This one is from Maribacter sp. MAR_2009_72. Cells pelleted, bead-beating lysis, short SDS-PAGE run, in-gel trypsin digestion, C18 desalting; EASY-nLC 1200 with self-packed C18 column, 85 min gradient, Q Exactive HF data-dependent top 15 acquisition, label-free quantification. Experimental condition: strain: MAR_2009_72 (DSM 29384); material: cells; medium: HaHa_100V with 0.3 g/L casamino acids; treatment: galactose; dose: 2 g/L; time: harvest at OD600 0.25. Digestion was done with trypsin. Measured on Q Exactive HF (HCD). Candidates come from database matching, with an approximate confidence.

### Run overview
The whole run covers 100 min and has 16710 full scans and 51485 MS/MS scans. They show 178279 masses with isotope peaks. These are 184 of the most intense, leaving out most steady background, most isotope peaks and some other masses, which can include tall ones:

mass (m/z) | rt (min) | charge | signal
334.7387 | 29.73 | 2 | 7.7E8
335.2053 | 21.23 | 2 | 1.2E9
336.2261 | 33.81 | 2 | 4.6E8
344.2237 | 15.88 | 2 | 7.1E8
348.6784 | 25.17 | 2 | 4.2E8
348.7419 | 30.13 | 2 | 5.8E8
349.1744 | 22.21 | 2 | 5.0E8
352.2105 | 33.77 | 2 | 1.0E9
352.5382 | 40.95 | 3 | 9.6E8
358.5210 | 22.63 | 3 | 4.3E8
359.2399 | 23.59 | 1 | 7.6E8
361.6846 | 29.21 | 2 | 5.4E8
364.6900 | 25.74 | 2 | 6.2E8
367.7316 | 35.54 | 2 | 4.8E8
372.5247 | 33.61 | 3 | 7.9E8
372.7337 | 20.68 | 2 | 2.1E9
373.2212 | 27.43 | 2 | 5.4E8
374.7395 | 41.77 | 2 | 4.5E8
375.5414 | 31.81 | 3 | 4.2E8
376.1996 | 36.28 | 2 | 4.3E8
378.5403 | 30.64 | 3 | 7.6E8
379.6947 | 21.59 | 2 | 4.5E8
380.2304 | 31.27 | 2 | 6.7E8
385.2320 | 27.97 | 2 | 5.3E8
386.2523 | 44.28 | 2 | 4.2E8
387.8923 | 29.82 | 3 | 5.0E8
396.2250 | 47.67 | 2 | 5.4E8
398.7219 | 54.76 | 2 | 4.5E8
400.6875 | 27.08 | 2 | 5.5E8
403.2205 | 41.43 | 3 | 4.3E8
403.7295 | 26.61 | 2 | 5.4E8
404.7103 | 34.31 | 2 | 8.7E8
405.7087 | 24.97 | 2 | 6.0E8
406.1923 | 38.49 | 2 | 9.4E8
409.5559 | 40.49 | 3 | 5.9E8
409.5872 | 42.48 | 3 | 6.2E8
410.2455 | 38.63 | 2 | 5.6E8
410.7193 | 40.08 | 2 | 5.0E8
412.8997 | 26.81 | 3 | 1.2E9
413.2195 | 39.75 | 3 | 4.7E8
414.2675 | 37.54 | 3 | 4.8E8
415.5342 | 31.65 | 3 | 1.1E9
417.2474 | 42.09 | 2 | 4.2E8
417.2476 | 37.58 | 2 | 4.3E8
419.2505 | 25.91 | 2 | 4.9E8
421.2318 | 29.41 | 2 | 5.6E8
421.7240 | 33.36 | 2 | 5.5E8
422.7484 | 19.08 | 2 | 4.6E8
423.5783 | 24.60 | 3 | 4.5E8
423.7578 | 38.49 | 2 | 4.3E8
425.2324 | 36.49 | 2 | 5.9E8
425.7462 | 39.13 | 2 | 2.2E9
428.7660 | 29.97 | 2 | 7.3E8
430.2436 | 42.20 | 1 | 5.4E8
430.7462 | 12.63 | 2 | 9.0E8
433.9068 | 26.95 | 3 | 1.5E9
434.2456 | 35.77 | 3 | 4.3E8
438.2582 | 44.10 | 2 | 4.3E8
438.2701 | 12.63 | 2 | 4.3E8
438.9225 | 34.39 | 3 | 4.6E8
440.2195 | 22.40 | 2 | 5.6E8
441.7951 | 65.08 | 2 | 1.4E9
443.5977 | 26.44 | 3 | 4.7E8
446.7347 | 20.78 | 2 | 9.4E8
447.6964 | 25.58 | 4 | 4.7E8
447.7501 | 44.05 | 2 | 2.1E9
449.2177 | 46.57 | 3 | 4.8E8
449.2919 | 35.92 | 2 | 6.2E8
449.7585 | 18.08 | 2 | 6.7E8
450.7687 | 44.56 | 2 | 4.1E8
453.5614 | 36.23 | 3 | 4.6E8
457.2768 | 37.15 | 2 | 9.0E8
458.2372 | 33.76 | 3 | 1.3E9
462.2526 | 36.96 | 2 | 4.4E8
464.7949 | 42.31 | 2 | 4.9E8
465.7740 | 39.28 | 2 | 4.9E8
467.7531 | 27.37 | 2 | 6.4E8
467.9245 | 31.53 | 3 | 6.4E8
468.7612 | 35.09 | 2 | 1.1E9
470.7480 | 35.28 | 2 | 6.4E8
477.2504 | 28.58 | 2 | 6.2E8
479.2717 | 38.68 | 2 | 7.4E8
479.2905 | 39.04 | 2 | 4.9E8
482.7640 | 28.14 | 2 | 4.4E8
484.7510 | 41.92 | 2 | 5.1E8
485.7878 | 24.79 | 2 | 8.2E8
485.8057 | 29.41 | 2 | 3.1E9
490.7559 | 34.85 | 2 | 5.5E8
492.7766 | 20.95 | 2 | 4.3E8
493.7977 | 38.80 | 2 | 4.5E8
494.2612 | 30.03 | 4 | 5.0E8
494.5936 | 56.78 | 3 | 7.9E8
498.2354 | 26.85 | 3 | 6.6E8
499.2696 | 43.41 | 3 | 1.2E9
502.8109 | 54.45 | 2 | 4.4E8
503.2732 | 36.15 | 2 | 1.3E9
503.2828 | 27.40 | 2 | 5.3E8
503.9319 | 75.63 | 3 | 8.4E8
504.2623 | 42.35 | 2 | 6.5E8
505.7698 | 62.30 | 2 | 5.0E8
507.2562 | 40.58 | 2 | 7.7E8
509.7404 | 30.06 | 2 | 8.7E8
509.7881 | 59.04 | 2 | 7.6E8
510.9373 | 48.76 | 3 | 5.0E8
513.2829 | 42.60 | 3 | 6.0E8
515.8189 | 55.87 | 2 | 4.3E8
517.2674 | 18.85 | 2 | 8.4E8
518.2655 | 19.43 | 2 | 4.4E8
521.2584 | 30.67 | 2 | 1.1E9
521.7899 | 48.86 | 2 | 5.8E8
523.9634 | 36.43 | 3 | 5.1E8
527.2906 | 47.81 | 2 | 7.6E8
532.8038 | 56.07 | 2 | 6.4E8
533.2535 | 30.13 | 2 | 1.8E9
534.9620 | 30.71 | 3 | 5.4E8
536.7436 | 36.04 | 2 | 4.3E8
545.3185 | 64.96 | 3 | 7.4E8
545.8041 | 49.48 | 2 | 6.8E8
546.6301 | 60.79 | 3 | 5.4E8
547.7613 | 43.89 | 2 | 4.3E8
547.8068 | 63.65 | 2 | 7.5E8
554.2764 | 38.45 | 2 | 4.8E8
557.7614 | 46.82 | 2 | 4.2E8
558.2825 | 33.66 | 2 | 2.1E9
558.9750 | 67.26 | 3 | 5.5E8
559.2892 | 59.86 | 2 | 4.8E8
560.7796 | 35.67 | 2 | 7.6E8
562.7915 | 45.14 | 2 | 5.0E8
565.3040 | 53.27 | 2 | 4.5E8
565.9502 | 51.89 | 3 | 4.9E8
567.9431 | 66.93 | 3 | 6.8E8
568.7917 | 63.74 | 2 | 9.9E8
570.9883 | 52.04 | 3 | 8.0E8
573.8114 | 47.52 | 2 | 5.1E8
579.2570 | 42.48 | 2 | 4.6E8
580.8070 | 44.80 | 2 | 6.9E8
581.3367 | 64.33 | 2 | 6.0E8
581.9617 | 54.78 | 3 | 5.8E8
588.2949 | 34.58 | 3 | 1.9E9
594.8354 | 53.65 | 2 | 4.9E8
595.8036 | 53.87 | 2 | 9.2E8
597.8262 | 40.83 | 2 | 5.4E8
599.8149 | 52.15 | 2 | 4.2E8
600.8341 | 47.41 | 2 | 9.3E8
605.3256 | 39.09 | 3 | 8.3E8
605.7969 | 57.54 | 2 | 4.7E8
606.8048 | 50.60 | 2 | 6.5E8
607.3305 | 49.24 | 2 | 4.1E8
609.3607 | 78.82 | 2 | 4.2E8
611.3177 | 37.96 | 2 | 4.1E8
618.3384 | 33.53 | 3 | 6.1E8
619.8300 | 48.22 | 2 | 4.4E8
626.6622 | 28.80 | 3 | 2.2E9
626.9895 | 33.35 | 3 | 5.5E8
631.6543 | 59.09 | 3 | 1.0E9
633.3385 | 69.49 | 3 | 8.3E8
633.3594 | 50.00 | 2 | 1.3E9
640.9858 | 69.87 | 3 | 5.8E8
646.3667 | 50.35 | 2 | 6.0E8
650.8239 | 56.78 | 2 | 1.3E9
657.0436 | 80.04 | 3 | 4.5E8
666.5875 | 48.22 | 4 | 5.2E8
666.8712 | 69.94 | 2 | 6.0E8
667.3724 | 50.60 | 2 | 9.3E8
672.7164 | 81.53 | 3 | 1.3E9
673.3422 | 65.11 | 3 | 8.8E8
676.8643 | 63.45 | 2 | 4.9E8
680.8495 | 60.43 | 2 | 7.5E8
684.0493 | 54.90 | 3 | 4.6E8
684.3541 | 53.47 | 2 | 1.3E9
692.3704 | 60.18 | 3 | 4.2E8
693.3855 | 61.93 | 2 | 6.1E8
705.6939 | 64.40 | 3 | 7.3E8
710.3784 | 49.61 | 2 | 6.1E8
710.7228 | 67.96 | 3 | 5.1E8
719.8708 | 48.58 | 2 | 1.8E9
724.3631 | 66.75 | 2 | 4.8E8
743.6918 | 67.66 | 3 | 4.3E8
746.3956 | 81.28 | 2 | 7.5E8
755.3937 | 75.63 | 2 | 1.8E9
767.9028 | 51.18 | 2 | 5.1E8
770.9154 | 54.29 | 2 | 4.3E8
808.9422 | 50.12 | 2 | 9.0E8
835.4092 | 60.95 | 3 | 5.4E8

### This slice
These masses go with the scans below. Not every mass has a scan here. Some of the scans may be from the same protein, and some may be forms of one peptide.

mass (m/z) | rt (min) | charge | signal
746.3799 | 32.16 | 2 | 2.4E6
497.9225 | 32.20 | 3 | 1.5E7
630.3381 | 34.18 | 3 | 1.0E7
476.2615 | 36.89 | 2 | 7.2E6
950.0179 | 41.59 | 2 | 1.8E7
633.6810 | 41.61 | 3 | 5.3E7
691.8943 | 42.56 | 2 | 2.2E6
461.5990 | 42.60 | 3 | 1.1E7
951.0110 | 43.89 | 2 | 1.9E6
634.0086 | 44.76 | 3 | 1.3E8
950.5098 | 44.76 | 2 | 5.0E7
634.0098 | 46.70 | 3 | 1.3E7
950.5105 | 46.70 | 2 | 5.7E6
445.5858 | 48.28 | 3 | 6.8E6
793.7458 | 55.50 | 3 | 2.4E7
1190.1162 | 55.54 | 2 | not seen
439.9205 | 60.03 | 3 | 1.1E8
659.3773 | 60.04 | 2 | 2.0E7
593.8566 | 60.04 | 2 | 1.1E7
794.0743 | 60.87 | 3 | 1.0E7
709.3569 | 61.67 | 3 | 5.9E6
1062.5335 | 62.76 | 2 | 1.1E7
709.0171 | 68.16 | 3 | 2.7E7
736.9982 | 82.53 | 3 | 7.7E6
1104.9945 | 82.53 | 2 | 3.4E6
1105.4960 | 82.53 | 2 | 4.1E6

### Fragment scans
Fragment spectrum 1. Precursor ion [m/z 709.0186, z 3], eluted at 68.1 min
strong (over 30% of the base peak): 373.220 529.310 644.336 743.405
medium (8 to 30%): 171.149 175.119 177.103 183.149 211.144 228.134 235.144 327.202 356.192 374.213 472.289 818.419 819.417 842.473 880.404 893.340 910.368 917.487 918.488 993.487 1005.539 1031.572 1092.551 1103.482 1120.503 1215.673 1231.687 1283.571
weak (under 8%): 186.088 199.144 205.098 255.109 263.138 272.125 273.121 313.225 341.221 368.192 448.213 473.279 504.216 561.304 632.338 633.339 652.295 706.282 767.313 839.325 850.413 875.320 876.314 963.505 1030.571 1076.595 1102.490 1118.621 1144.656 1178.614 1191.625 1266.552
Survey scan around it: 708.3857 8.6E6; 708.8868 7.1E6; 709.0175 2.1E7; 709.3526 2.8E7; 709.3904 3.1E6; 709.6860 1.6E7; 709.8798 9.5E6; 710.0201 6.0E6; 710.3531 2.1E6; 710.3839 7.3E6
Interpreted peaks: 175.119 (y1), 373.220 (y3), 472.289 (y4), 529.310 (y5), 644.336 (y6), 743.405 (y7), 842.473 (y8), 1005.539 (y9), 1118.621 (y10), 1215.673 (y11), 205.098 (b2), 839.325 (b8), 910.368 (b9), 1120.503 (b11), 1283.571 (b12), 356.192 (y3-17), 228.134 (y4-17(2+)), 893.340 (b9-17), 1102.490 (b11-18), 1103.482 (b11-17), 1266.552 (b12-17), 177.103 (a2), 171.149 (internal VV-28), 183.149 (internal PL-28), 186.088 (internal NA), 199.144 (internal VV), 211.144 (internal PL), 235.144 (internal YV-28), 263.138 (internal YV), 272.125 (internal VDG), 473.279 (internal PLYV)
Call: GFNSFGN(deam)NAPLYVVDGVPTR
Certainty: 35%
Also possible: GFN(deam)SFGNNAPLYVVDGVPTR 35%; GFNSFGNN(deam)APLYVVDGVPTR 30%
Too few site-determining ions to place the modification firmly.

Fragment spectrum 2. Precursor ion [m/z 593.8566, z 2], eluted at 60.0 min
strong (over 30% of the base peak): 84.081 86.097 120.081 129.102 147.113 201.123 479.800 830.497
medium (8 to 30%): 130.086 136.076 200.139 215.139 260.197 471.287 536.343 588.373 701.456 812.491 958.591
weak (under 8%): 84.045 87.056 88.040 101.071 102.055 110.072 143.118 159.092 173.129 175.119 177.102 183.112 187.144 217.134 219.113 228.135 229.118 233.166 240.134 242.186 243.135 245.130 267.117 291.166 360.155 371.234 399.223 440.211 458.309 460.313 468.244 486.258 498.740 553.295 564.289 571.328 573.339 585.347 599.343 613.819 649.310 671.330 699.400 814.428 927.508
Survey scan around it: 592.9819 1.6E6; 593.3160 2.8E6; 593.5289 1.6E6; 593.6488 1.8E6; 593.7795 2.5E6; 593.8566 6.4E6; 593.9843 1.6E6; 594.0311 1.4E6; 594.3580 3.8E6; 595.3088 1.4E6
Interpreted peaks: 147.113 (y1), 260.197 (y2), 460.313 (y4), 588.373 (y5), 701.456 (y6), 830.497 (y7), 958.591 (y8), 479.800 (y8(2+)), 536.343 (y9(2+)), 229.118 (b2), 486.258 (b4), 599.343 (b5), 814.428 (b7), 927.508 (b8), 129.102 (y1-18), 130.086 (y1-17), 242.186 (y2-18), 812.491 (y7-18), 471.287 (y8-17(2+)), 468.244 (b4-18), 291.166 (b5-18(2+)), 88.040 (a1), 201.123 (a2), 585.347 (precursor-17(2+)), 215.139 (internal EI-28), 243.135 (internal EI), 84.045 (imm(E-18)), 84.081 (imm(K-17)), 86.097 (imm(L/I)), 101.071 (imm(Q)), 102.055 (imm(E))
Call: DIKEIQSLIK
Certainty: 99%

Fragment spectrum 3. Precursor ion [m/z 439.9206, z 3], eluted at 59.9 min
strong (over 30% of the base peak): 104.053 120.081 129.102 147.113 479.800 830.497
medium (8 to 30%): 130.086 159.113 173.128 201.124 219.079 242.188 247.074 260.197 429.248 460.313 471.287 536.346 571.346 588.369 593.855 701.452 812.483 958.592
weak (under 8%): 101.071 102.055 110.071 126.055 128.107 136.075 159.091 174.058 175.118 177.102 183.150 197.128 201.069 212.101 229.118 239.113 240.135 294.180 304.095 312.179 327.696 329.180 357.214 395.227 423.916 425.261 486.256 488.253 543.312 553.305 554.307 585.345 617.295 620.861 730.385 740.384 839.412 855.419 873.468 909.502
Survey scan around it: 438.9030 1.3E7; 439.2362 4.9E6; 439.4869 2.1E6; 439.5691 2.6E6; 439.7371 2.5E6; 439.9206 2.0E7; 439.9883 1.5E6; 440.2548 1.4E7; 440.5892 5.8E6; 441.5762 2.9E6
Against scan 2, this peptide measures about 131.04 Da heavier. Recurring here: scan 2's y2, y4, y5, y6, y7, y8, y8(2+) and y9(2+). Moved by the same mass: that scan's b4 to 617.295 (b5 here), b5 to 730.385 (b6 here).
Interpreted peaks: 147.113 (y1), 260.197 (y2), 460.313 (y4), 588.369 (y5), 701.452 (y6), 830.497 (y7), 958.592 (y8), 479.800 (y8(2+)), 536.346 (y9(2+)), 593.855 (y10(2+)), 247.074 (b2), 488.253 (b4), 617.295 (b5), 730.385 (b6), 129.102 (y1-18), 130.086 (y1-17), 242.188 (y2-18), 571.346 (y5-17), 812.483 (y7-18), 471.287 (y8-17(2+)), 585.345 (y10-17(2+)), 219.079 (a2), 173.128 (internal SL-28), 201.124 (internal SL), 229.118 (internal DI), 329.180 (internal IQS), 357.214 (internal DIK), 486.256 (internal DIKE), 101.071 (imm(Q)), 102.055 (imm(E)), 104.053 (imm(M))
Call: MDIKEIQSLIK
Certainty: 99%

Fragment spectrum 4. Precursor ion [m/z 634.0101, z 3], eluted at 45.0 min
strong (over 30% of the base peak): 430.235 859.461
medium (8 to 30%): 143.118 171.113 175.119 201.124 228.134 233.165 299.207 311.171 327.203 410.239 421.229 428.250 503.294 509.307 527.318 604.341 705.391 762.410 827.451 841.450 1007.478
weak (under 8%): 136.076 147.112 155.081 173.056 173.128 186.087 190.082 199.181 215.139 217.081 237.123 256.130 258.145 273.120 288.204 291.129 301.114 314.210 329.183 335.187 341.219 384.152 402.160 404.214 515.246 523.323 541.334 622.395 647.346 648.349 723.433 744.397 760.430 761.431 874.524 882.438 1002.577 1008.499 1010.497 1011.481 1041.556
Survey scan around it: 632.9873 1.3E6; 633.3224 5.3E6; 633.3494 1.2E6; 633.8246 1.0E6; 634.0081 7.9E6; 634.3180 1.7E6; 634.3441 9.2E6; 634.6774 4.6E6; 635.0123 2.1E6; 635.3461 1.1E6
Interpreted peaks: 175.119 (y1), 288.204 (y2), 503.294 (y4), 604.341 (y5), 705.391 (y6), 762.410 (y7), 859.461 (y8), 430.235 (y8(2+)), 171.113 (b2), 228.134 (b3), 327.203 (b4), 428.250 (b5), 527.318 (b6), 1041.556 (b11), 744.397 (y7-18), 841.450 (y8-18), 421.229 (y8-18(2+)), 410.239 (b5-18), 509.307 (b6-18), 622.395 (b7-18), 723.433 (b8-18), 143.118 (a2), 299.207 (a4), 155.081 (internal PG), 173.056 (internal N(deam)G), 173.128 (internal VT-28), 186.087 (internal GQ), 201.124 (internal VT), 215.139 (internal LT), 217.081 (internal TN(deam)), 256.130 (internal PGT), 258.145 (internal GVT), 301.114 (internal N(deam)GQ), 311.171 (internal SQI-18), 314.210 (internal TVL), 329.183 (internal SQI), 402.160 (internal TN(deam)GQ)
Call: VAGVTVLTN(deam)GQPGTTSQIR
Certainty: 90%
Also possible: VAGVTVLTNGQ(deam)PGTTSQIR 5%
Too few site-determining ions to place the modification firmly.

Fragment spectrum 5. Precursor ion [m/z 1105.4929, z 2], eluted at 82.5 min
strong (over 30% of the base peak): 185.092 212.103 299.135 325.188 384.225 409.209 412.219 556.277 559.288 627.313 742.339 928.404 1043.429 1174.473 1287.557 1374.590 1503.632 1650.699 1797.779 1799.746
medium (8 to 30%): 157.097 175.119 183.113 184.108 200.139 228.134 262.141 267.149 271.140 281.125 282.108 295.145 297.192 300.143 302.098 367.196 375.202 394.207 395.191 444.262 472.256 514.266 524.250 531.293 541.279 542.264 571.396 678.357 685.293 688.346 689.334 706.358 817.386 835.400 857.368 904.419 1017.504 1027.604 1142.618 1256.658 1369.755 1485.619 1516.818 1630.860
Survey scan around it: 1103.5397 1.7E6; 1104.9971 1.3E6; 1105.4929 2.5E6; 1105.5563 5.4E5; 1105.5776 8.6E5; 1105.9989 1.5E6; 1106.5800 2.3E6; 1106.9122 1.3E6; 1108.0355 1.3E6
Interpreted peaks: 262.141 (y2), 409.209 (y3), 556.277 (y4), 627.313 (y5), 742.339 (y6), 857.368 (y7), 928.404 (y8), 1043.429 (y9), 1174.473 (y10), 1287.557 (y11), 1374.590 (y12), 1503.632 (y13), 1650.699 (y14), 1797.779 (y15), 185.092 (b2), 299.135 (b3), 412.219 (b4), 559.288 (b5), 706.358 (b6), 835.400 (b7), 1485.619 (y13-18), 281.125 (b3-18), 282.108 (b3-17), 394.207 (b4-18), 395.191 (b4-17), 541.279 (b5-18), 542.264 (b5-17), 688.346 (b6-18), 689.334 (b6-17), 817.386 (b7-18), 904.419 (b8-18), 1017.504 (b9-18), 157.097 (a2), 271.140 (a3), 384.225 (a4), 531.293 (a5), 678.357 (a6), 184.108 (internal PN-28), 200.139 (internal NI-28), 212.103 (internal PN), 228.134 (internal NI), 267.149 (internal FF-28), 295.145 (internal FF), 302.098 (internal DAD), 325.188 (internal PNI), 375.202 (internal NIF), 472.256 (internal PNIF)
Call: SPNIFFESIMDADDAFFDK at M+1
Certainty: 99%

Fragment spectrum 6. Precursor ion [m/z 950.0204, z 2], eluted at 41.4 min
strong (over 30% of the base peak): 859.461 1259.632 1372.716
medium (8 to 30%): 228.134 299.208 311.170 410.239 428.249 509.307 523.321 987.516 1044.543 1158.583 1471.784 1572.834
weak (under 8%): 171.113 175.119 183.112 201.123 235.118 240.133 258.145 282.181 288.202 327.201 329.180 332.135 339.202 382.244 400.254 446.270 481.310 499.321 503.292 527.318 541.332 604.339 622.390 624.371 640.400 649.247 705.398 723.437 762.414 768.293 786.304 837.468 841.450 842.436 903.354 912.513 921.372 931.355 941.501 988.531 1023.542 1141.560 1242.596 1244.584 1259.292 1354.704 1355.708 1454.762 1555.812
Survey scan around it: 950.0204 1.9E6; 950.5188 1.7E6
Against scan 4, the neutral mass is about 0.98 Da lighter. Recurring here: scan 4's b5, b6, y1, y2, y4, y5, y7 and y8.
Interpreted peaks: 175.119 (y1), 288.202 (y2), 503.292 (y4), 604.339 (y5), 762.414 (y7), 859.461 (y8), 987.516 (y9), 1044.543 (y10), 1158.583 (y11), 1259.632 (y12), 1372.716 (y13), 1471.784 (y14), 1572.834 (y15), 171.113 (b2), 228.134 (b3), 327.201 (b4), 428.249 (b5), 527.318 (b6), 640.400 (b7), 912.513 (b10), 841.450 (y8-18), 842.436 (y8-17), 1141.560 (y11-17), 1242.596 (y12-17), 1354.704 (y13-18), 1454.762 (y14-17), 1555.812 (y15-17), 410.239 (b5-18), 509.307 (b6-18), 622.390 (b7-18), 723.437 (b8-18), 1023.542 (b11-17), 299.208 (a4), 400.254 (a5), 499.321 (a6), 941.501 (precursor-17(2+)), 183.112 (internal VT-18), 201.123 (internal VT), 240.133 (internal GVT-18), 258.145 (internal GVT), 311.170 (internal LTN-18), 329.180 (internal LTN)
Call: VAGVTVLTNGQPGTTSQIR
Certainty: 99%

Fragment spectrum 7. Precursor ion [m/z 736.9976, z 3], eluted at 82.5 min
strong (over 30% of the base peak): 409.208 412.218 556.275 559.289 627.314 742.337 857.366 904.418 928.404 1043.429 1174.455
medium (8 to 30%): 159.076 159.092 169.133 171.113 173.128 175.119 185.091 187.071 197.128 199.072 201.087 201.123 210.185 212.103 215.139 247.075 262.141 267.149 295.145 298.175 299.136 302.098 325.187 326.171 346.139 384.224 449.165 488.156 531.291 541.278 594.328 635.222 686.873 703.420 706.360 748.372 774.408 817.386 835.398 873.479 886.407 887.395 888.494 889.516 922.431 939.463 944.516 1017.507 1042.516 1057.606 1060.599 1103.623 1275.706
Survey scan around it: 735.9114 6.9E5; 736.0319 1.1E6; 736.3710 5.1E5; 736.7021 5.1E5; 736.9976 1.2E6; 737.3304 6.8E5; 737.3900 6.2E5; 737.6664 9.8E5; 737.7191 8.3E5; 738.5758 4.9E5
Interpreted peaks: 262.141 (y2), 409.208 (y3), 556.275 (y4), 627.314 (y5), 742.337 (y6), 857.366 (y7), 928.404 (y8), 1043.429 (y9), 185.091 (b2), 299.136 (b3), 412.218 (b4), 559.289 (b5), 706.360 (b6), 835.398 (b7), 922.431 (b8), 541.278 (b5-18), 817.386 (b7-18), 904.418 (b8-18), 1017.507 (b9-18), 384.224 (a4), 531.291 (a5), 159.076 (internal DA-28), 173.128 (internal SI-28), 187.071 (internal DA), 201.123 (internal SI), 212.103 (internal PN), 247.075 (internal MD), 267.149 (internal FF-28), 295.145 (internal FF), 302.098 (internal DAD), 325.187 (internal PNI), 449.165 (internal DDAF)
Call: SPNIFFESIMDADDAFFDK
Certainty: 99%

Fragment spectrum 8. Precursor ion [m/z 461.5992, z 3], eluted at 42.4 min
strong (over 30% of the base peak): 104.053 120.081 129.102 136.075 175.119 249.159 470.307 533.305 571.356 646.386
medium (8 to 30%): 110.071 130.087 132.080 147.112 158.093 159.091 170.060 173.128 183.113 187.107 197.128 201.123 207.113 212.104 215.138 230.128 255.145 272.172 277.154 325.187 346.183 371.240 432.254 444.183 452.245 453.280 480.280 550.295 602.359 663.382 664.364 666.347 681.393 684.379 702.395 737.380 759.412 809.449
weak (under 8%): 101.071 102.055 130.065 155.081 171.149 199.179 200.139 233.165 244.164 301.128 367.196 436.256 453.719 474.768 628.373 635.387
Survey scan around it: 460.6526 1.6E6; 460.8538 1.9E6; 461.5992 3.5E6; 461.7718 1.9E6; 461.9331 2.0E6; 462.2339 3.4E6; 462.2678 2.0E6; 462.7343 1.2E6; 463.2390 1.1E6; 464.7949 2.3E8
Interpreted peaks: 175.119 (y1), 272.172 (y2), 371.240 (y3), 470.307 (y4), 571.356 (y5), 702.395 (y6), 681.393 (b6), 158.093 (y1-17), 255.145 (y2-17), 453.280 (y4-17), 684.379 (y6-18), 436.256 (b4-18), 550.295 (b5-18), 663.382 (b6-18), 664.364 (b6-17), 102.055 (a1), 201.123 (a2), 325.187 (internal PNL), 104.053 (imm(M))
Call: EVKPNLMTVVPR
Certainty: 99%
Probably co-isolated: IYITGLSR, charge 2, m/z 461.77; its peaks: 277.154 (b2), 432.254 (y4), 533.305 (y5), 646.386 (y6), 809.449 (y7)

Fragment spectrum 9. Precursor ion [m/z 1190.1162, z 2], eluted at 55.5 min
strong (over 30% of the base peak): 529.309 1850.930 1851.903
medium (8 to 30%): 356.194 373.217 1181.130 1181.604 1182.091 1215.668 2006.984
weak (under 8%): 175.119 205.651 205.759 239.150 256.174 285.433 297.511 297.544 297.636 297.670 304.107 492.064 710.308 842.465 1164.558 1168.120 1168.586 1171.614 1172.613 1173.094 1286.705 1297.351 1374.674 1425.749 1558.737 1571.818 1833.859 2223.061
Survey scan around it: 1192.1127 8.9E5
Interpreted peaks: 175.119 (y1), 373.217 (y3), 529.309 (y5), 842.465 (y8), 1215.668 (y11), 1286.705 (y12), 1571.818 (y15), 256.174 (b2), 1164.558 (b11), 1374.674 (b13), 1850.930 (b17), 2006.984 (b19), 356.194 (y3-17), 239.150 (b2-17), 1833.859 (b17-17), 1181.130 (precursor-18(2+)), 1181.604 (precursor-17(2+))
Call: VRGFNSFGNNAPLYVVDGVPTR
Certainty: 90%

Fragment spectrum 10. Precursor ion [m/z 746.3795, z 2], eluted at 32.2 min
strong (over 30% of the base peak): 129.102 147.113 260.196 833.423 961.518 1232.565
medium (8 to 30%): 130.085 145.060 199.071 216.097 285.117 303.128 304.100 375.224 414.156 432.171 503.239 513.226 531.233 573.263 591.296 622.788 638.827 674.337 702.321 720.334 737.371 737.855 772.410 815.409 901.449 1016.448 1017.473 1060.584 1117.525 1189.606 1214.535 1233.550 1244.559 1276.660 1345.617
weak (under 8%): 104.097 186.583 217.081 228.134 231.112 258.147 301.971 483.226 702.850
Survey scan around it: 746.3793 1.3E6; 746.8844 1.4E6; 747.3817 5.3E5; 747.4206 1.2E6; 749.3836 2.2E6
Interpreted peaks: 147.113 (y1), 260.196 (y2), 375.224 (y3), 591.296 (y5), 720.334 (y6), 833.423 (y7), 961.518 (y8), 1060.584 (y9), 1276.660 (y11), 638.827 (y11(2+)), 145.060 (b2), 216.097 (b3), 303.128 (b4), 432.171 (b5), 531.233 (b6), 772.410 (b8), 901.449 (b9), 1117.525 (b11), 1232.565 (b12), 129.102 (y1-18), 130.085 (y1-17), 702.321 (y6-18), 815.409 (y7-18), 285.117 (b4-18), 414.156 (b5-18), 513.226 (b6-18), 1214.535 (b12-18), 737.371 (precursor-18(2+)), 737.855 (precursor-17(2+)), 199.071 (internal SE-18), 217.081 (internal SE)
Call: SGASEVKLETDDIK
Certainty: 99%

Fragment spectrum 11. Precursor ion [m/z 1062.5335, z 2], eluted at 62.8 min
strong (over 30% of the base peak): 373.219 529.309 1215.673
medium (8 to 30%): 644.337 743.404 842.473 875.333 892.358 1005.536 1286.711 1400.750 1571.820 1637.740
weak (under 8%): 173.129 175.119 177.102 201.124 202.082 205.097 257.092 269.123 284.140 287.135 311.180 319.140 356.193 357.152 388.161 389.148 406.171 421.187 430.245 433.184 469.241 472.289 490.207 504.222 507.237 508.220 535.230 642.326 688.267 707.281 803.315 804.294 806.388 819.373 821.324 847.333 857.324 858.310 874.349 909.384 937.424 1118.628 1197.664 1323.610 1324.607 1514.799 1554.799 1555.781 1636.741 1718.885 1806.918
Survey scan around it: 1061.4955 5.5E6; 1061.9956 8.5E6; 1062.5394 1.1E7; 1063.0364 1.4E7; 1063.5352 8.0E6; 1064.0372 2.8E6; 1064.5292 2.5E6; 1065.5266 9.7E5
Compared with scan 9, the neutral mass is about 255.17 Da lighter. Shared peaks include scan 9's y1, y3, y5, y8, y11, y12 and y15. Moved by the same mass: scan 9's b11 to 909.384 (b9 here).
Interpreted peaks: 175.119 (y1), 373.219 (y3), 472.289 (y4), 529.309 (y5), 644.337 (y6), 743.404 (y7), 842.473 (y8), 1005.536 (y9), 1118.628 (y10), 1215.673 (y11), 1286.711 (y12), 1400.750 (y13), 1514.799 (y14), 1571.820 (y15), 1718.885 (y16), 205.097 (b2), 319.140 (b3), 406.171 (b4), 909.384 (b9), 356.193 (y3-17), 1197.664 (y11-18), 1554.799 (y15-17), 388.161 (b4-18), 389.148 (b4-17), 535.230 (b5-18), 707.281 (b7-17), 821.324 (b8-17), 892.358 (b9-17), 177.102 (a2), 202.082 (internal NS), 357.152 (internal GNNA), 433.184 (internal FGNN)
Call: GFNSFGNNAPLYVVDGVPTR
Certainty: 99%

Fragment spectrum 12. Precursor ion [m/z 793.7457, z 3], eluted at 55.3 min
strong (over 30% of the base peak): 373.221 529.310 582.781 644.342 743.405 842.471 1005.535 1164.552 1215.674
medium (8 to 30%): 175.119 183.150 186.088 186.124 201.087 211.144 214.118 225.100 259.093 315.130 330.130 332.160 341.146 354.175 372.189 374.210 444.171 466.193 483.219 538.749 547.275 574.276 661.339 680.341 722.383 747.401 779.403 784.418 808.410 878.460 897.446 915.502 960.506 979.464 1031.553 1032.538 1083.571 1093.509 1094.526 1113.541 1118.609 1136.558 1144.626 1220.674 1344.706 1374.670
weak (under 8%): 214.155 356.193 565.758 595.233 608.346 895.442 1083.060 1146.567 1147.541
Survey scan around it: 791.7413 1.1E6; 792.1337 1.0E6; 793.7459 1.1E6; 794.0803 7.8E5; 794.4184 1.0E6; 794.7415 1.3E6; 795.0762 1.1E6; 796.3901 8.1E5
Same neutral mass as scan 9, in a different charge state and at about the same time. The peaks in common include scan 9's b11, b13, y1, y3, y5, y8 and y11.
Interpreted peaks: 175.119 (y1), 373.221 (y3), 529.310 (y5), 644.342 (y6), 743.405 (y7), 842.471 (y8), 1005.535 (y9), 1118.609 (y10), 1215.674 (y11), 608.346 (y11(2+)), 661.339 (b6), 808.410 (b7), 979.464 (b9), 1093.509 (b10), 1164.552 (b11), 582.781 (b11(2+)), 1374.670 (b13), 356.193 (y3-17), 538.749 (b10-17(2+)), 1147.541 (b11-17), 574.276 (b11-17(2+)), 1136.558 (a11), 183.150 (internal PL-28), 186.088 (internal NA), 211.144 (internal PL), 374.210 (internal PLY)
Call: VRGFNSFGNNAPLYVVDGVPTR
Certainty: 99%

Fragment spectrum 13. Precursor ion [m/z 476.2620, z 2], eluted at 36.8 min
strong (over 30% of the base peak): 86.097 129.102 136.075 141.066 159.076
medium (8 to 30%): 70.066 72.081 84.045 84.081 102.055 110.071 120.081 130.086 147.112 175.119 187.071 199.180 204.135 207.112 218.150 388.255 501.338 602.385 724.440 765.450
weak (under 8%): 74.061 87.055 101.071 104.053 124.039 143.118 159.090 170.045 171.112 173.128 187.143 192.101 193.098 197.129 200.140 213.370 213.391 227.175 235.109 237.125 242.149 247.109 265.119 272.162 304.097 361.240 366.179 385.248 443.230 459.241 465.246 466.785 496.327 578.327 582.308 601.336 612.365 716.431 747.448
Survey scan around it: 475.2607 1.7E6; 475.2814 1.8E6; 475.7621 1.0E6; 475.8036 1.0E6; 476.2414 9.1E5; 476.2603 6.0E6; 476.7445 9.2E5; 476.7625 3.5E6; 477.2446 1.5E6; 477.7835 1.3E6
Interpreted peaks: 147.112 (y1), 218.150 (y2), 388.255 (y4), 501.338 (y5), 602.385 (y6), 765.450 (y7), 187.071 (b2), 129.102 (y1-18), 130.086 (y1-17), 200.140 (y2-18), 747.448 (y7-18), 159.076 (a2), 143.118 (internal IG-28), 171.112 (internal IG), 237.125 (internal YT-28), 242.149 (internal GLA), 247.109 (internal YT-18), 265.119 (internal YT), 272.162 (internal TIG), 74.061 (imm(T)), 84.045 (imm(E-18)), 84.081 (imm(K-17)), 86.097 (imm(L/I)), 102.055 (imm(E)), 136.075 (imm(Y))
Call: GEYTIGLAK
Certainty: 99%

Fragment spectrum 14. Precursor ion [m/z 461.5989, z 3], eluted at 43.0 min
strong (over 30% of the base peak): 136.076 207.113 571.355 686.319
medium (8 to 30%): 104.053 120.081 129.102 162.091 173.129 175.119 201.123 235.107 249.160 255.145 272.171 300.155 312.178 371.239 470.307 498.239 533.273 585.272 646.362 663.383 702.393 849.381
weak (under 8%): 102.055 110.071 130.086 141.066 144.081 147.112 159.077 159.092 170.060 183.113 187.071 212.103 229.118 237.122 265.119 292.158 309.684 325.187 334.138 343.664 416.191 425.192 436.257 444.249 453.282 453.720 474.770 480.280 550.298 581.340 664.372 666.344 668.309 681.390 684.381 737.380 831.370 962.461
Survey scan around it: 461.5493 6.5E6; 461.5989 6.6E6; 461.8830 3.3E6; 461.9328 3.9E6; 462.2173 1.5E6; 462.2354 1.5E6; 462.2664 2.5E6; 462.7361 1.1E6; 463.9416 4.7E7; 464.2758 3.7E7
The same precursor as scan 8. Recurring here: scan 8's b6, y1, y2, y3, y4, y5 and y6.
Interpreted peaks: 175.119 (y1), 272.171 (y2), 371.239 (y3), 470.307 (y4), 571.355 (y5), 702.393 (y6), 229.118 (b2), 681.390 (b6), 255.145 (y2-17), 453.282 (y4-17), 684.381 (y6-18), 436.257 (b4-18), 550.298 (b5-18), 663.383 (b6-18), 664.372 (b6-17), 102.055 (a1), 201.123 (a2), 325.187 (internal PNL), 104.053 (imm(M))
Call: EVKPNLMTVVPR
Certainty: 99%
Probably co-isolated: SFADLYTSGEHR, charge 3, m/z 461.55; its peaks: 235.107 (b2), 312.178 (y2), 498.239 (y4), 585.272 (y5), 686.319 (y6), 849.381 (y7), 962.461 (y8)

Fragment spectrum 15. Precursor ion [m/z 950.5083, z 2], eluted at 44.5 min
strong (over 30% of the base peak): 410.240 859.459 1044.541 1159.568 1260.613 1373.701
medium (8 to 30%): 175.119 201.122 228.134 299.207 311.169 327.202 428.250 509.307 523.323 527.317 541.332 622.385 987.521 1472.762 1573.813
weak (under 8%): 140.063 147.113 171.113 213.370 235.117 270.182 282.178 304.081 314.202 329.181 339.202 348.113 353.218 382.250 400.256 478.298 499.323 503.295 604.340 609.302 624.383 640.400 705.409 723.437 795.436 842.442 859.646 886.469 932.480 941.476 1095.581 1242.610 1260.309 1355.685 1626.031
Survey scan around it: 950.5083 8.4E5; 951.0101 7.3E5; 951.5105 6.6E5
Same neutral mass as scan 4, in a different charge state. Shared peaks include scan 4's b3, b4, b5, b6, y1, y4, y5 and y8.
Interpreted peaks: 175.119 (y1), 503.295 (y4), 604.340 (y5), 859.459 (y8), 987.521 (y9), 1044.541 (y10), 1159.568 (y11), 1260.613 (y12), 1373.701 (y13), 1472.762 (y14), 1573.813 (y15), 171.113 (b2), 228.134 (b3), 327.202 (b4), 428.250 (b5), 527.317 (b6), 640.400 (b7), 842.442 (y8-17), 1242.610 (y12-18), 1355.685 (y13-18), 410.240 (b5-18), 509.307 (b6-18), 622.385 (b7-18), 723.437 (b8-18), 299.207 (a4), 400.256 (a5), 499.323 (a6), 201.122 (internal VT), 311.169 (internal SQI-18), 329.181 (internal SQI)
Call: VAGVTVLTN(deam)GQPGTTSQIR
Certainty: 99%

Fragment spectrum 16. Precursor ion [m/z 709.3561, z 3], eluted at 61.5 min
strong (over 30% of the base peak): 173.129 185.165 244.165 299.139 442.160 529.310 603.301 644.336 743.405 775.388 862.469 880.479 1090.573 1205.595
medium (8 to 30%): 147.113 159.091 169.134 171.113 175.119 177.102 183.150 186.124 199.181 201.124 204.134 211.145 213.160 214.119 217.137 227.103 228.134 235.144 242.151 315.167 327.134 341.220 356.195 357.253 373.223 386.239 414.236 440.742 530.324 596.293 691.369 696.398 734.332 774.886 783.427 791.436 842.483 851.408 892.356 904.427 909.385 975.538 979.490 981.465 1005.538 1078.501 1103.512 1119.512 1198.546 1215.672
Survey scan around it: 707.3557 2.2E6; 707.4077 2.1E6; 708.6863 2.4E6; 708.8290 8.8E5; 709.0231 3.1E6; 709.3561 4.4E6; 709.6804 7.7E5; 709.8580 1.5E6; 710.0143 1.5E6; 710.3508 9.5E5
Interpreted peaks: 175.119 (y1), 373.223 (y3), 529.310 (y5), 644.336 (y6), 743.405 (y7), 1005.538 (y9), 1215.672 (y11), 909.385 (b9), 356.195 (y3-17), 228.134 (y4-17(2+)), 892.356 (b9-17), 177.102 (a2)
Call: GFNSFGNNAPLYVVDGVPTR at M+2
Certainty: 90%

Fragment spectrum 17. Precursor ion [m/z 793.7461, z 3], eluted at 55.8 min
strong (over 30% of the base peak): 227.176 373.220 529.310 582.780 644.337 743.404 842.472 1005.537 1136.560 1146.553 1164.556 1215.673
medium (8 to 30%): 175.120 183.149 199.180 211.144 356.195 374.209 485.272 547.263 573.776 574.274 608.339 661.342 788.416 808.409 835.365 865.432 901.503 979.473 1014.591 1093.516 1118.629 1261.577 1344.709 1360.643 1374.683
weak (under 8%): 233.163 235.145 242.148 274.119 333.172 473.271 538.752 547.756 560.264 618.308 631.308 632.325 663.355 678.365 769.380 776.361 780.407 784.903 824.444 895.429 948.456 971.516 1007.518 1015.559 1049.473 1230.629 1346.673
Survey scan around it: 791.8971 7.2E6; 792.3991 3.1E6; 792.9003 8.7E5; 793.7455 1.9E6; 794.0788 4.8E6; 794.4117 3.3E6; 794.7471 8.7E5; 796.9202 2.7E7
Same precursor as scan 12. Shared peaks include that scan's y5, y6, y7, y8, y9, y10, y11 and y11(2+).
Interpreted peaks: 175.120 (y1), 373.220 (y3), 529.310 (y5), 644.337 (y6), 743.404 (y7), 842.472 (y8), 1005.537 (y9), 1118.629 (y10), 1215.673 (y11), 608.339 (y11(2+)), 661.342 (b6), 808.409 (b7), 865.432 (b8), 979.473 (b9), 1093.516 (b10), 547.263 (b10(2+)), 1164.556 (b11), 582.780 (b11(2+)), 631.308 (b12(2+)), 1374.683 (b13), 769.380 (b14(2+)), 356.195 (y3-17), 538.752 (b10-17(2+)), 1146.553 (b11-18), 573.776 (b11-18(2+)), 1136.560 (a11), 183.149 (internal PL-28), 211.144 (internal PL), 374.209 (internal PLY), 574.274 (b11-18(2+) M+1)
Call: VRGFNSFGNNAPLYVVDGVPTR
Certainty: 99%

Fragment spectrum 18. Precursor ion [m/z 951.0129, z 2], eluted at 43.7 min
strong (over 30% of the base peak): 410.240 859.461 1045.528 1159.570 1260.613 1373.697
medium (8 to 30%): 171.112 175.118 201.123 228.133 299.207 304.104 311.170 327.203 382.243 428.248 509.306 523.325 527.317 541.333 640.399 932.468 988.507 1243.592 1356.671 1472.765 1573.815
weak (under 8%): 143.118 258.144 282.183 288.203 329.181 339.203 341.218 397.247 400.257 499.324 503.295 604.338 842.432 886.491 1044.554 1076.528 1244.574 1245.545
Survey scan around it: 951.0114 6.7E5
Interpreted peaks: 175.118 (y1), 288.203 (y2), 503.295 (y4), 604.338 (y5), 859.461 (y8), 988.507 (y9), 1045.528 (y10), 1159.570 (y11), 1260.613 (y12), 1373.697 (y13), 1472.765 (y14), 1573.815 (y15), 171.112 (b2), 228.133 (b3), 327.203 (b4), 428.248 (b5), 527.317 (b6), 640.399 (b7), 842.432 (y8-17), 1243.592 (y12-17), 1356.671 (y13-17), 410.240 (b5-18), 509.306 (b6-18), 143.118 (a2), 299.207 (a4), 400.257 (a5), 499.324 (a6), 201.123 (internal VT), 258.144 (internal GVT), 311.170 (internal LTN-18), 329.181 (internal LTN)
Call: VAGVTVLTNGQ(deam)PGTTSQIR at M+1
Certainty: 85%

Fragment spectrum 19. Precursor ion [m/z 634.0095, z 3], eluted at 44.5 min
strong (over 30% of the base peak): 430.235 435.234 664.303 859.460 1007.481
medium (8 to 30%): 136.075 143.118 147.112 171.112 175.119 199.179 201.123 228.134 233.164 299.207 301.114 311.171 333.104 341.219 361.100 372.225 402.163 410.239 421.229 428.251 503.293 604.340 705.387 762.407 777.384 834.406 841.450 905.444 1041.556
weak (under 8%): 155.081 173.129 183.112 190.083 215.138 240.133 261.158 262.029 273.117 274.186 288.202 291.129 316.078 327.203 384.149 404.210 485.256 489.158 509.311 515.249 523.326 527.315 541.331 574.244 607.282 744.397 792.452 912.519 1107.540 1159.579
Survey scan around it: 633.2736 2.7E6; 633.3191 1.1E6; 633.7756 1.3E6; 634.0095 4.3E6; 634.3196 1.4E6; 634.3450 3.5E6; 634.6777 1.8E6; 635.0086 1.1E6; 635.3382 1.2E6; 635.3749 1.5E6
The same precursor as scan 4. Recurring here: that scan's y1, y2, y4, y5, y6, y7, y8 and y8(2+).
Interpreted peaks: 175.119 (y1), 288.202 (y2), 503.293 (y4), 604.340 (y5), 705.387 (y6), 762.407 (y7), 859.460 (y8), 430.235 (y8(2+)), 1159.579 (y11), 171.112 (b2), 228.134 (b3), 327.203 (b4), 428.251 (b5), 527.315 (b6), 1041.556 (b11), 744.397 (y7-18), 841.450 (y8-18), 421.229 (y8-18(2+)), 485.256 (y9-18(2+)), 410.239 (b5-18), 509.311 (b6-18), 143.118 (a2), 299.207 (a4), 155.081 (internal PG), 173.129 (internal VT-28), 183.112 (internal VT-18), 201.123 (internal VT), 215.138 (internal LT), 301.114 (internal N(deam)GQ), 402.163 (internal TN(deam)GQ)
Call: VAGVTVLTN(deam)GQPGTTSQIR
Certainty: 80%
Also possible: VAGVTVLTNGQ(deam)PGTTSQIR 15%
Too few site-determining ions to place the modification firmly.

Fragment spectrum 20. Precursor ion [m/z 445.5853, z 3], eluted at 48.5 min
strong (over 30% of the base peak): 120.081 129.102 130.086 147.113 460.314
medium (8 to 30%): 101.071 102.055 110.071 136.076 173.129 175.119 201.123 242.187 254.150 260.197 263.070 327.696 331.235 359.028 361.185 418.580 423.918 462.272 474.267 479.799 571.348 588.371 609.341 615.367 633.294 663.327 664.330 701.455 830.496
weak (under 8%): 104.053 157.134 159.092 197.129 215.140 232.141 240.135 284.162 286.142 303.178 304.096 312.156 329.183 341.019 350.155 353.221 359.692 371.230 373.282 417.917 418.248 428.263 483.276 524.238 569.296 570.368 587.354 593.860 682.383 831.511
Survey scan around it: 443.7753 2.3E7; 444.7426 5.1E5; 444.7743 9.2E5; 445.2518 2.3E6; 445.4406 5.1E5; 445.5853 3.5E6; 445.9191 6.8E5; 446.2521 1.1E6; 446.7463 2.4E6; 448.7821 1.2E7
Interpreted peaks: 147.113 (y1), 260.197 (y2), 373.282 (y3), 460.314 (y4), 588.371 (y5), 701.455 (y6), 830.496 (y7), 479.799 (y8(2+)), 593.860 (y10(2+)), 263.070 (b2), 633.294 (b5), 129.102 (y1-18), 130.086 (y1-17), 242.187 (y2-18), 570.368 (y5-18), 571.348 (y5-17), 312.156 (b3-64), 569.296 (b5-64), 423.918 (precursor-64(3+)), 329.183 (internal IQS), 353.221 (internal IKE-18), 371.230 (internal IKE), 101.071 (imm(Q)), 102.055 (imm(E)), 104.053 (imm(M))
Call: M(ox)DIKEIQSLIK at M+1
Certainty: 99%

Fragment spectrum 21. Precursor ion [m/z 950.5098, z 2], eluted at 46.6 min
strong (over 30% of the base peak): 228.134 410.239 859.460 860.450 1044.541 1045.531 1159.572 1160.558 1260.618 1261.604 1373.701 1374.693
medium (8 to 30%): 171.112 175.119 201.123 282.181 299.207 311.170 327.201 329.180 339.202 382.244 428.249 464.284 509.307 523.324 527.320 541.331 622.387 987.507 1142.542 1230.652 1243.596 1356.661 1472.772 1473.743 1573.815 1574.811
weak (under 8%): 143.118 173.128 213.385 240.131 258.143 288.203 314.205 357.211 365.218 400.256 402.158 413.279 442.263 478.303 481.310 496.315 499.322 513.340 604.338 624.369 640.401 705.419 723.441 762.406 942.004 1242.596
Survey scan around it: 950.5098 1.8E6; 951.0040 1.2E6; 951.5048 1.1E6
Same precursor as scan 15, but 2 min later. Shared peaks include that scan's y5, y8, y10, y11, y12, y13, y14 and y15.
Interpreted peaks: 175.119 (y1), 288.203 (y2), 604.338 (y5), 762.406 (y7), 859.460 (y8), 1044.541 (y10), 1159.572 (y11), 1260.618 (y12), 1373.701 (y13), 1472.772 (y14), 1573.815 (y15), 171.112 (b2), 228.134 (b3), 327.201 (b4), 428.249 (b5), 527.320 (b6), 640.401 (b7), 1142.542 (y11-17), 1242.596 (y12-18), 1243.596 (y12-17), 1356.661 (y13-17), 410.239 (b5-18), 509.307 (b6-18), 622.387 (b7-18), 723.441 (b8-18), 143.118 (a2), 299.207 (a4), 400.256 (a5), 499.322 (a6), 942.004 (precursor-17(2+)), 173.128 (internal VT-28), 201.123 (internal VT), 258.143 (internal GVT), 311.170 (internal SQI-18), 314.205 (internal TVL), 329.180 (internal SQI), 357.211 (internal GVTV), 1374.693 (y13 M+1), 1574.811 (y15 M+1)
Call: VAGVTVLTN(deam)GQPGTTSQIR
Certainty: 95%

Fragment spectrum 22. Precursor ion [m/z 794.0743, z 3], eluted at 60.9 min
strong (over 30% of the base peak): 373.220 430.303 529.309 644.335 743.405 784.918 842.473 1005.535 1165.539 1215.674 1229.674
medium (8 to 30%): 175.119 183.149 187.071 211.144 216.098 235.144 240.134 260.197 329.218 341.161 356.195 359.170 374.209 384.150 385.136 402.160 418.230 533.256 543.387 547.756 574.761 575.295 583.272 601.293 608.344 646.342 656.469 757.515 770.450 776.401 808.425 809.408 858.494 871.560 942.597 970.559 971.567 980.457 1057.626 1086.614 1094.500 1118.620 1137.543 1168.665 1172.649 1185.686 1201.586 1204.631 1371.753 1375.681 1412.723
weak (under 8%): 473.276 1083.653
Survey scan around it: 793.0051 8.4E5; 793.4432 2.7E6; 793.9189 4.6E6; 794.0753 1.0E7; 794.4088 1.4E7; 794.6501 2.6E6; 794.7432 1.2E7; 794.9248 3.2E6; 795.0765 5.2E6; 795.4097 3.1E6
Relative to scan 9, this peptide measures about 0.98 Da heavier. Shared peaks include that scan's y1, y3, y5, y8 and y11. Moved by the same mass: scan 9's b11 to 1165.539, b13 to 1375.681.
Interpreted peaks: 175.119 (y1), 373.220 (y3), 529.309 (y5), 644.335 (y6), 743.405 (y7), 842.473 (y8), 1005.535 (y9), 1118.620 (y10), 1215.674 (y11), 608.344 (y11(2+)), 575.295 (b5), 980.457 (b9), 1094.500 (b10), 547.756 (b10(2+)), 1165.539 (b11), 583.272 (b11(2+)), 1375.681 (b13), 356.195 (y3-17), 574.761 (b11-17(2+)), 1137.543 (a11), 183.149 (internal PL-28), 211.144 (internal PL), 374.209 (internal PLY), 473.276 (internal PLYV)
Call: VRGFN(deam)SFGNNAPLYVVDGVPTR
Certainty: 85%

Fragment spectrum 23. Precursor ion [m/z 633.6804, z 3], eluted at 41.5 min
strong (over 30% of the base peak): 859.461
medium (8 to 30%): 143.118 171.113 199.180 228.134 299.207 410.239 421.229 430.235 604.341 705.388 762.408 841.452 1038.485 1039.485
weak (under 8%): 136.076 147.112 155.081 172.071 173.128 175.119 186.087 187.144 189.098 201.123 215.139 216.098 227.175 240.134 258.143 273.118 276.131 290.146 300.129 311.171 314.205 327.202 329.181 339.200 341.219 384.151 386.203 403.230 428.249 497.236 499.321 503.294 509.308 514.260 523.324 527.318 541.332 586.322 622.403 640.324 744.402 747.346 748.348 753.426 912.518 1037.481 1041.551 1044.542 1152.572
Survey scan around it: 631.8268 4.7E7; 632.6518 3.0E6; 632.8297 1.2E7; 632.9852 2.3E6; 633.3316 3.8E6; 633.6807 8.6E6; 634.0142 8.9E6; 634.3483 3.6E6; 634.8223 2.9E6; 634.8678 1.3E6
Same neutral mass as scan 6, in a different charge state and at about the same time. The peaks in common include scan 6's b6, b10, y1, y4, y5, y7, y8 and y10.
Interpreted peaks: 175.119 (y1), 503.294 (y4), 604.341 (y5), 705.388 (y6), 762.408 (y7), 859.461 (y8), 430.235 (y8(2+)), 1044.542 (y10), 171.113 (b2), 228.134 (b3), 327.202 (b4), 428.249 (b5), 527.318 (b6), 912.518 (b10), 744.402 (y7-18), 841.452 (y8-18), 421.229 (y8-18(2+)), 514.260 (y10-17(2+)), 410.239 (b5-18), 509.308 (b6-18), 143.118 (a2), 299.207 (a4), 499.321 (a6), 155.081 (internal PG), 172.071 (internal NG), 173.128 (internal VT-28), 186.087 (internal GQ), 187.144 (internal LT-28), 201.123 (internal VT), 215.139 (internal LT), 216.098 (internal TN), 240.134 (internal GVT-18), 258.143 (internal GVT), 273.118 (internal TNG), 300.129 (internal NGQ), 311.171 (internal LTN-18), 314.205 (internal TVL), 329.181 (internal LTN), 386.203 (internal LTNG)
Call: VAGVTVLTNGQPGTTSQIR
Certainty: 99%

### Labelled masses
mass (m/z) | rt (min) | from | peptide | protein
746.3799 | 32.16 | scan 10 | SGASEVKLETDDIK | Biotin carboxyl carrier protein of acetyl-CoA carboxylase (A0A1H4KRX7)
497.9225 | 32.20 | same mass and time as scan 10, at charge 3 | SGASEVKLETDDIK | Biotin carboxyl carrier protein of acetyl-CoA carboxylase (A0A1H4KRX7)
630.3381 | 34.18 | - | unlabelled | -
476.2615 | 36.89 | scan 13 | GEYTIGLAK | -
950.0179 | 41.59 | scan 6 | VAGVTVLTNGQPGTTSQIR | TonB-dependent receptor (A0ABU7IW86)
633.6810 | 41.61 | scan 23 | VAGVTVLTNGQPGTTSQIR | TonB-dependent receptor (A0ABU7IW86)
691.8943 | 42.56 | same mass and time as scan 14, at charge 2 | EVKPNLMTVVPR | -
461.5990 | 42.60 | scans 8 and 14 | EVKPNLMTVVPR | -
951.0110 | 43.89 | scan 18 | VAGVTVLTNGQ(deam)PGTTSQIR at M+1 | TonB-dependent receptor (A0ABU7IW86)
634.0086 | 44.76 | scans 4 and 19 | VAGVTVLTN(deam)GQPGTTSQIR (site uncertain) | TonB-dependent receptor (A0ABU7IW86)
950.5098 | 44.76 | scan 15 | VAGVTVLTN(deam)GQPGTTSQIR | TonB-dependent receptor (A0ABU7IW86)
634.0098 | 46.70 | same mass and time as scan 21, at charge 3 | VAGVTVLTN(deam)GQPGTTSQIR | TonB-dependent receptor (A0ABU7IW86)
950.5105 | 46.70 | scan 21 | VAGVTVLTN(deam)GQPGTTSQIR | TonB-dependent receptor (A0ABU7IW86)
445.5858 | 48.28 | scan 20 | M(ox)DIKEIQSLIK at M+1 | Biotin carboxyl carrier protein of acetyl-CoA carboxylase (A0A1H4KRX7)
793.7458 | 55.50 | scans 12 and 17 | VRGFNSFGNNAPLYVVDGVPTR | TonB-dependent receptor (A0ABU7IW86)
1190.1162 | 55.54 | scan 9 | VRGFNSFGNNAPLYVVDGVPTR | TonB-dependent receptor (A0ABU7IW86)
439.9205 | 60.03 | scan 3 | MDIKEIQSLIK | Biotin carboxyl carrier protein of acetyl-CoA carboxylase (A0A1H4KRX7)
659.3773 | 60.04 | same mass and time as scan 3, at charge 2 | MDIKEIQSLIK | Biotin carboxyl carrier protein of acetyl-CoA carboxylase (A0A1H4KRX7)
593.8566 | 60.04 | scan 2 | DIKEIQSLIK | Biotin carboxyl carrier protein of acetyl-CoA carboxylase (A0A1H4KRX7)
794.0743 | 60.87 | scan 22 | VRGFN(deam)SFGNNAPLYVVDGVPTR | TonB-dependent receptor (A0ABU7IW86)
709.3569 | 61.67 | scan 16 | GFNSFGNNAPLYVVDGVPTR at M+2 | TonB-dependent receptor (A0ABU7IW86)
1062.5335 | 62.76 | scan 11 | GFNSFGNNAPLYVVDGVPTR | TonB-dependent receptor (A0ABU7IW86)
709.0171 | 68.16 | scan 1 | GFNSFGN(deam)NAPLYVVDGVPTR (site uncertain) | TonB-dependent receptor (A0ABU7IW86)
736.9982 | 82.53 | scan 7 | SPNIFFESIMDADDAFFDK | -
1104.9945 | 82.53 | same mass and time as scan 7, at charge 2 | SPNIFFESIMDADDAFFDK | -
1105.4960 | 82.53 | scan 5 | SPNIFFESIMDADDAFFDK at M+1 | -

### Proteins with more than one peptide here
- Scans 1, 4, 6, 9, 11, 12, 15, 16, 17, 18, 19, 21, 22 and 23: 3 peptides of TonB-dependent receptor (V1I91_14010, A0ABU7IW86, Maribacter cobaltidurans). These scans cover residues 175-215 of its 1103 residues.
- Scans 2, 3, 10 and 20: 3 peptides of Biotin carboxyl carrier protein of acetyl-CoA carboxylase (SAMN05192540_1048, A0A1H4KRX7, Maribacter dokdonensis). These scans cover residues 1-11 and 16-29 of its 165 residues.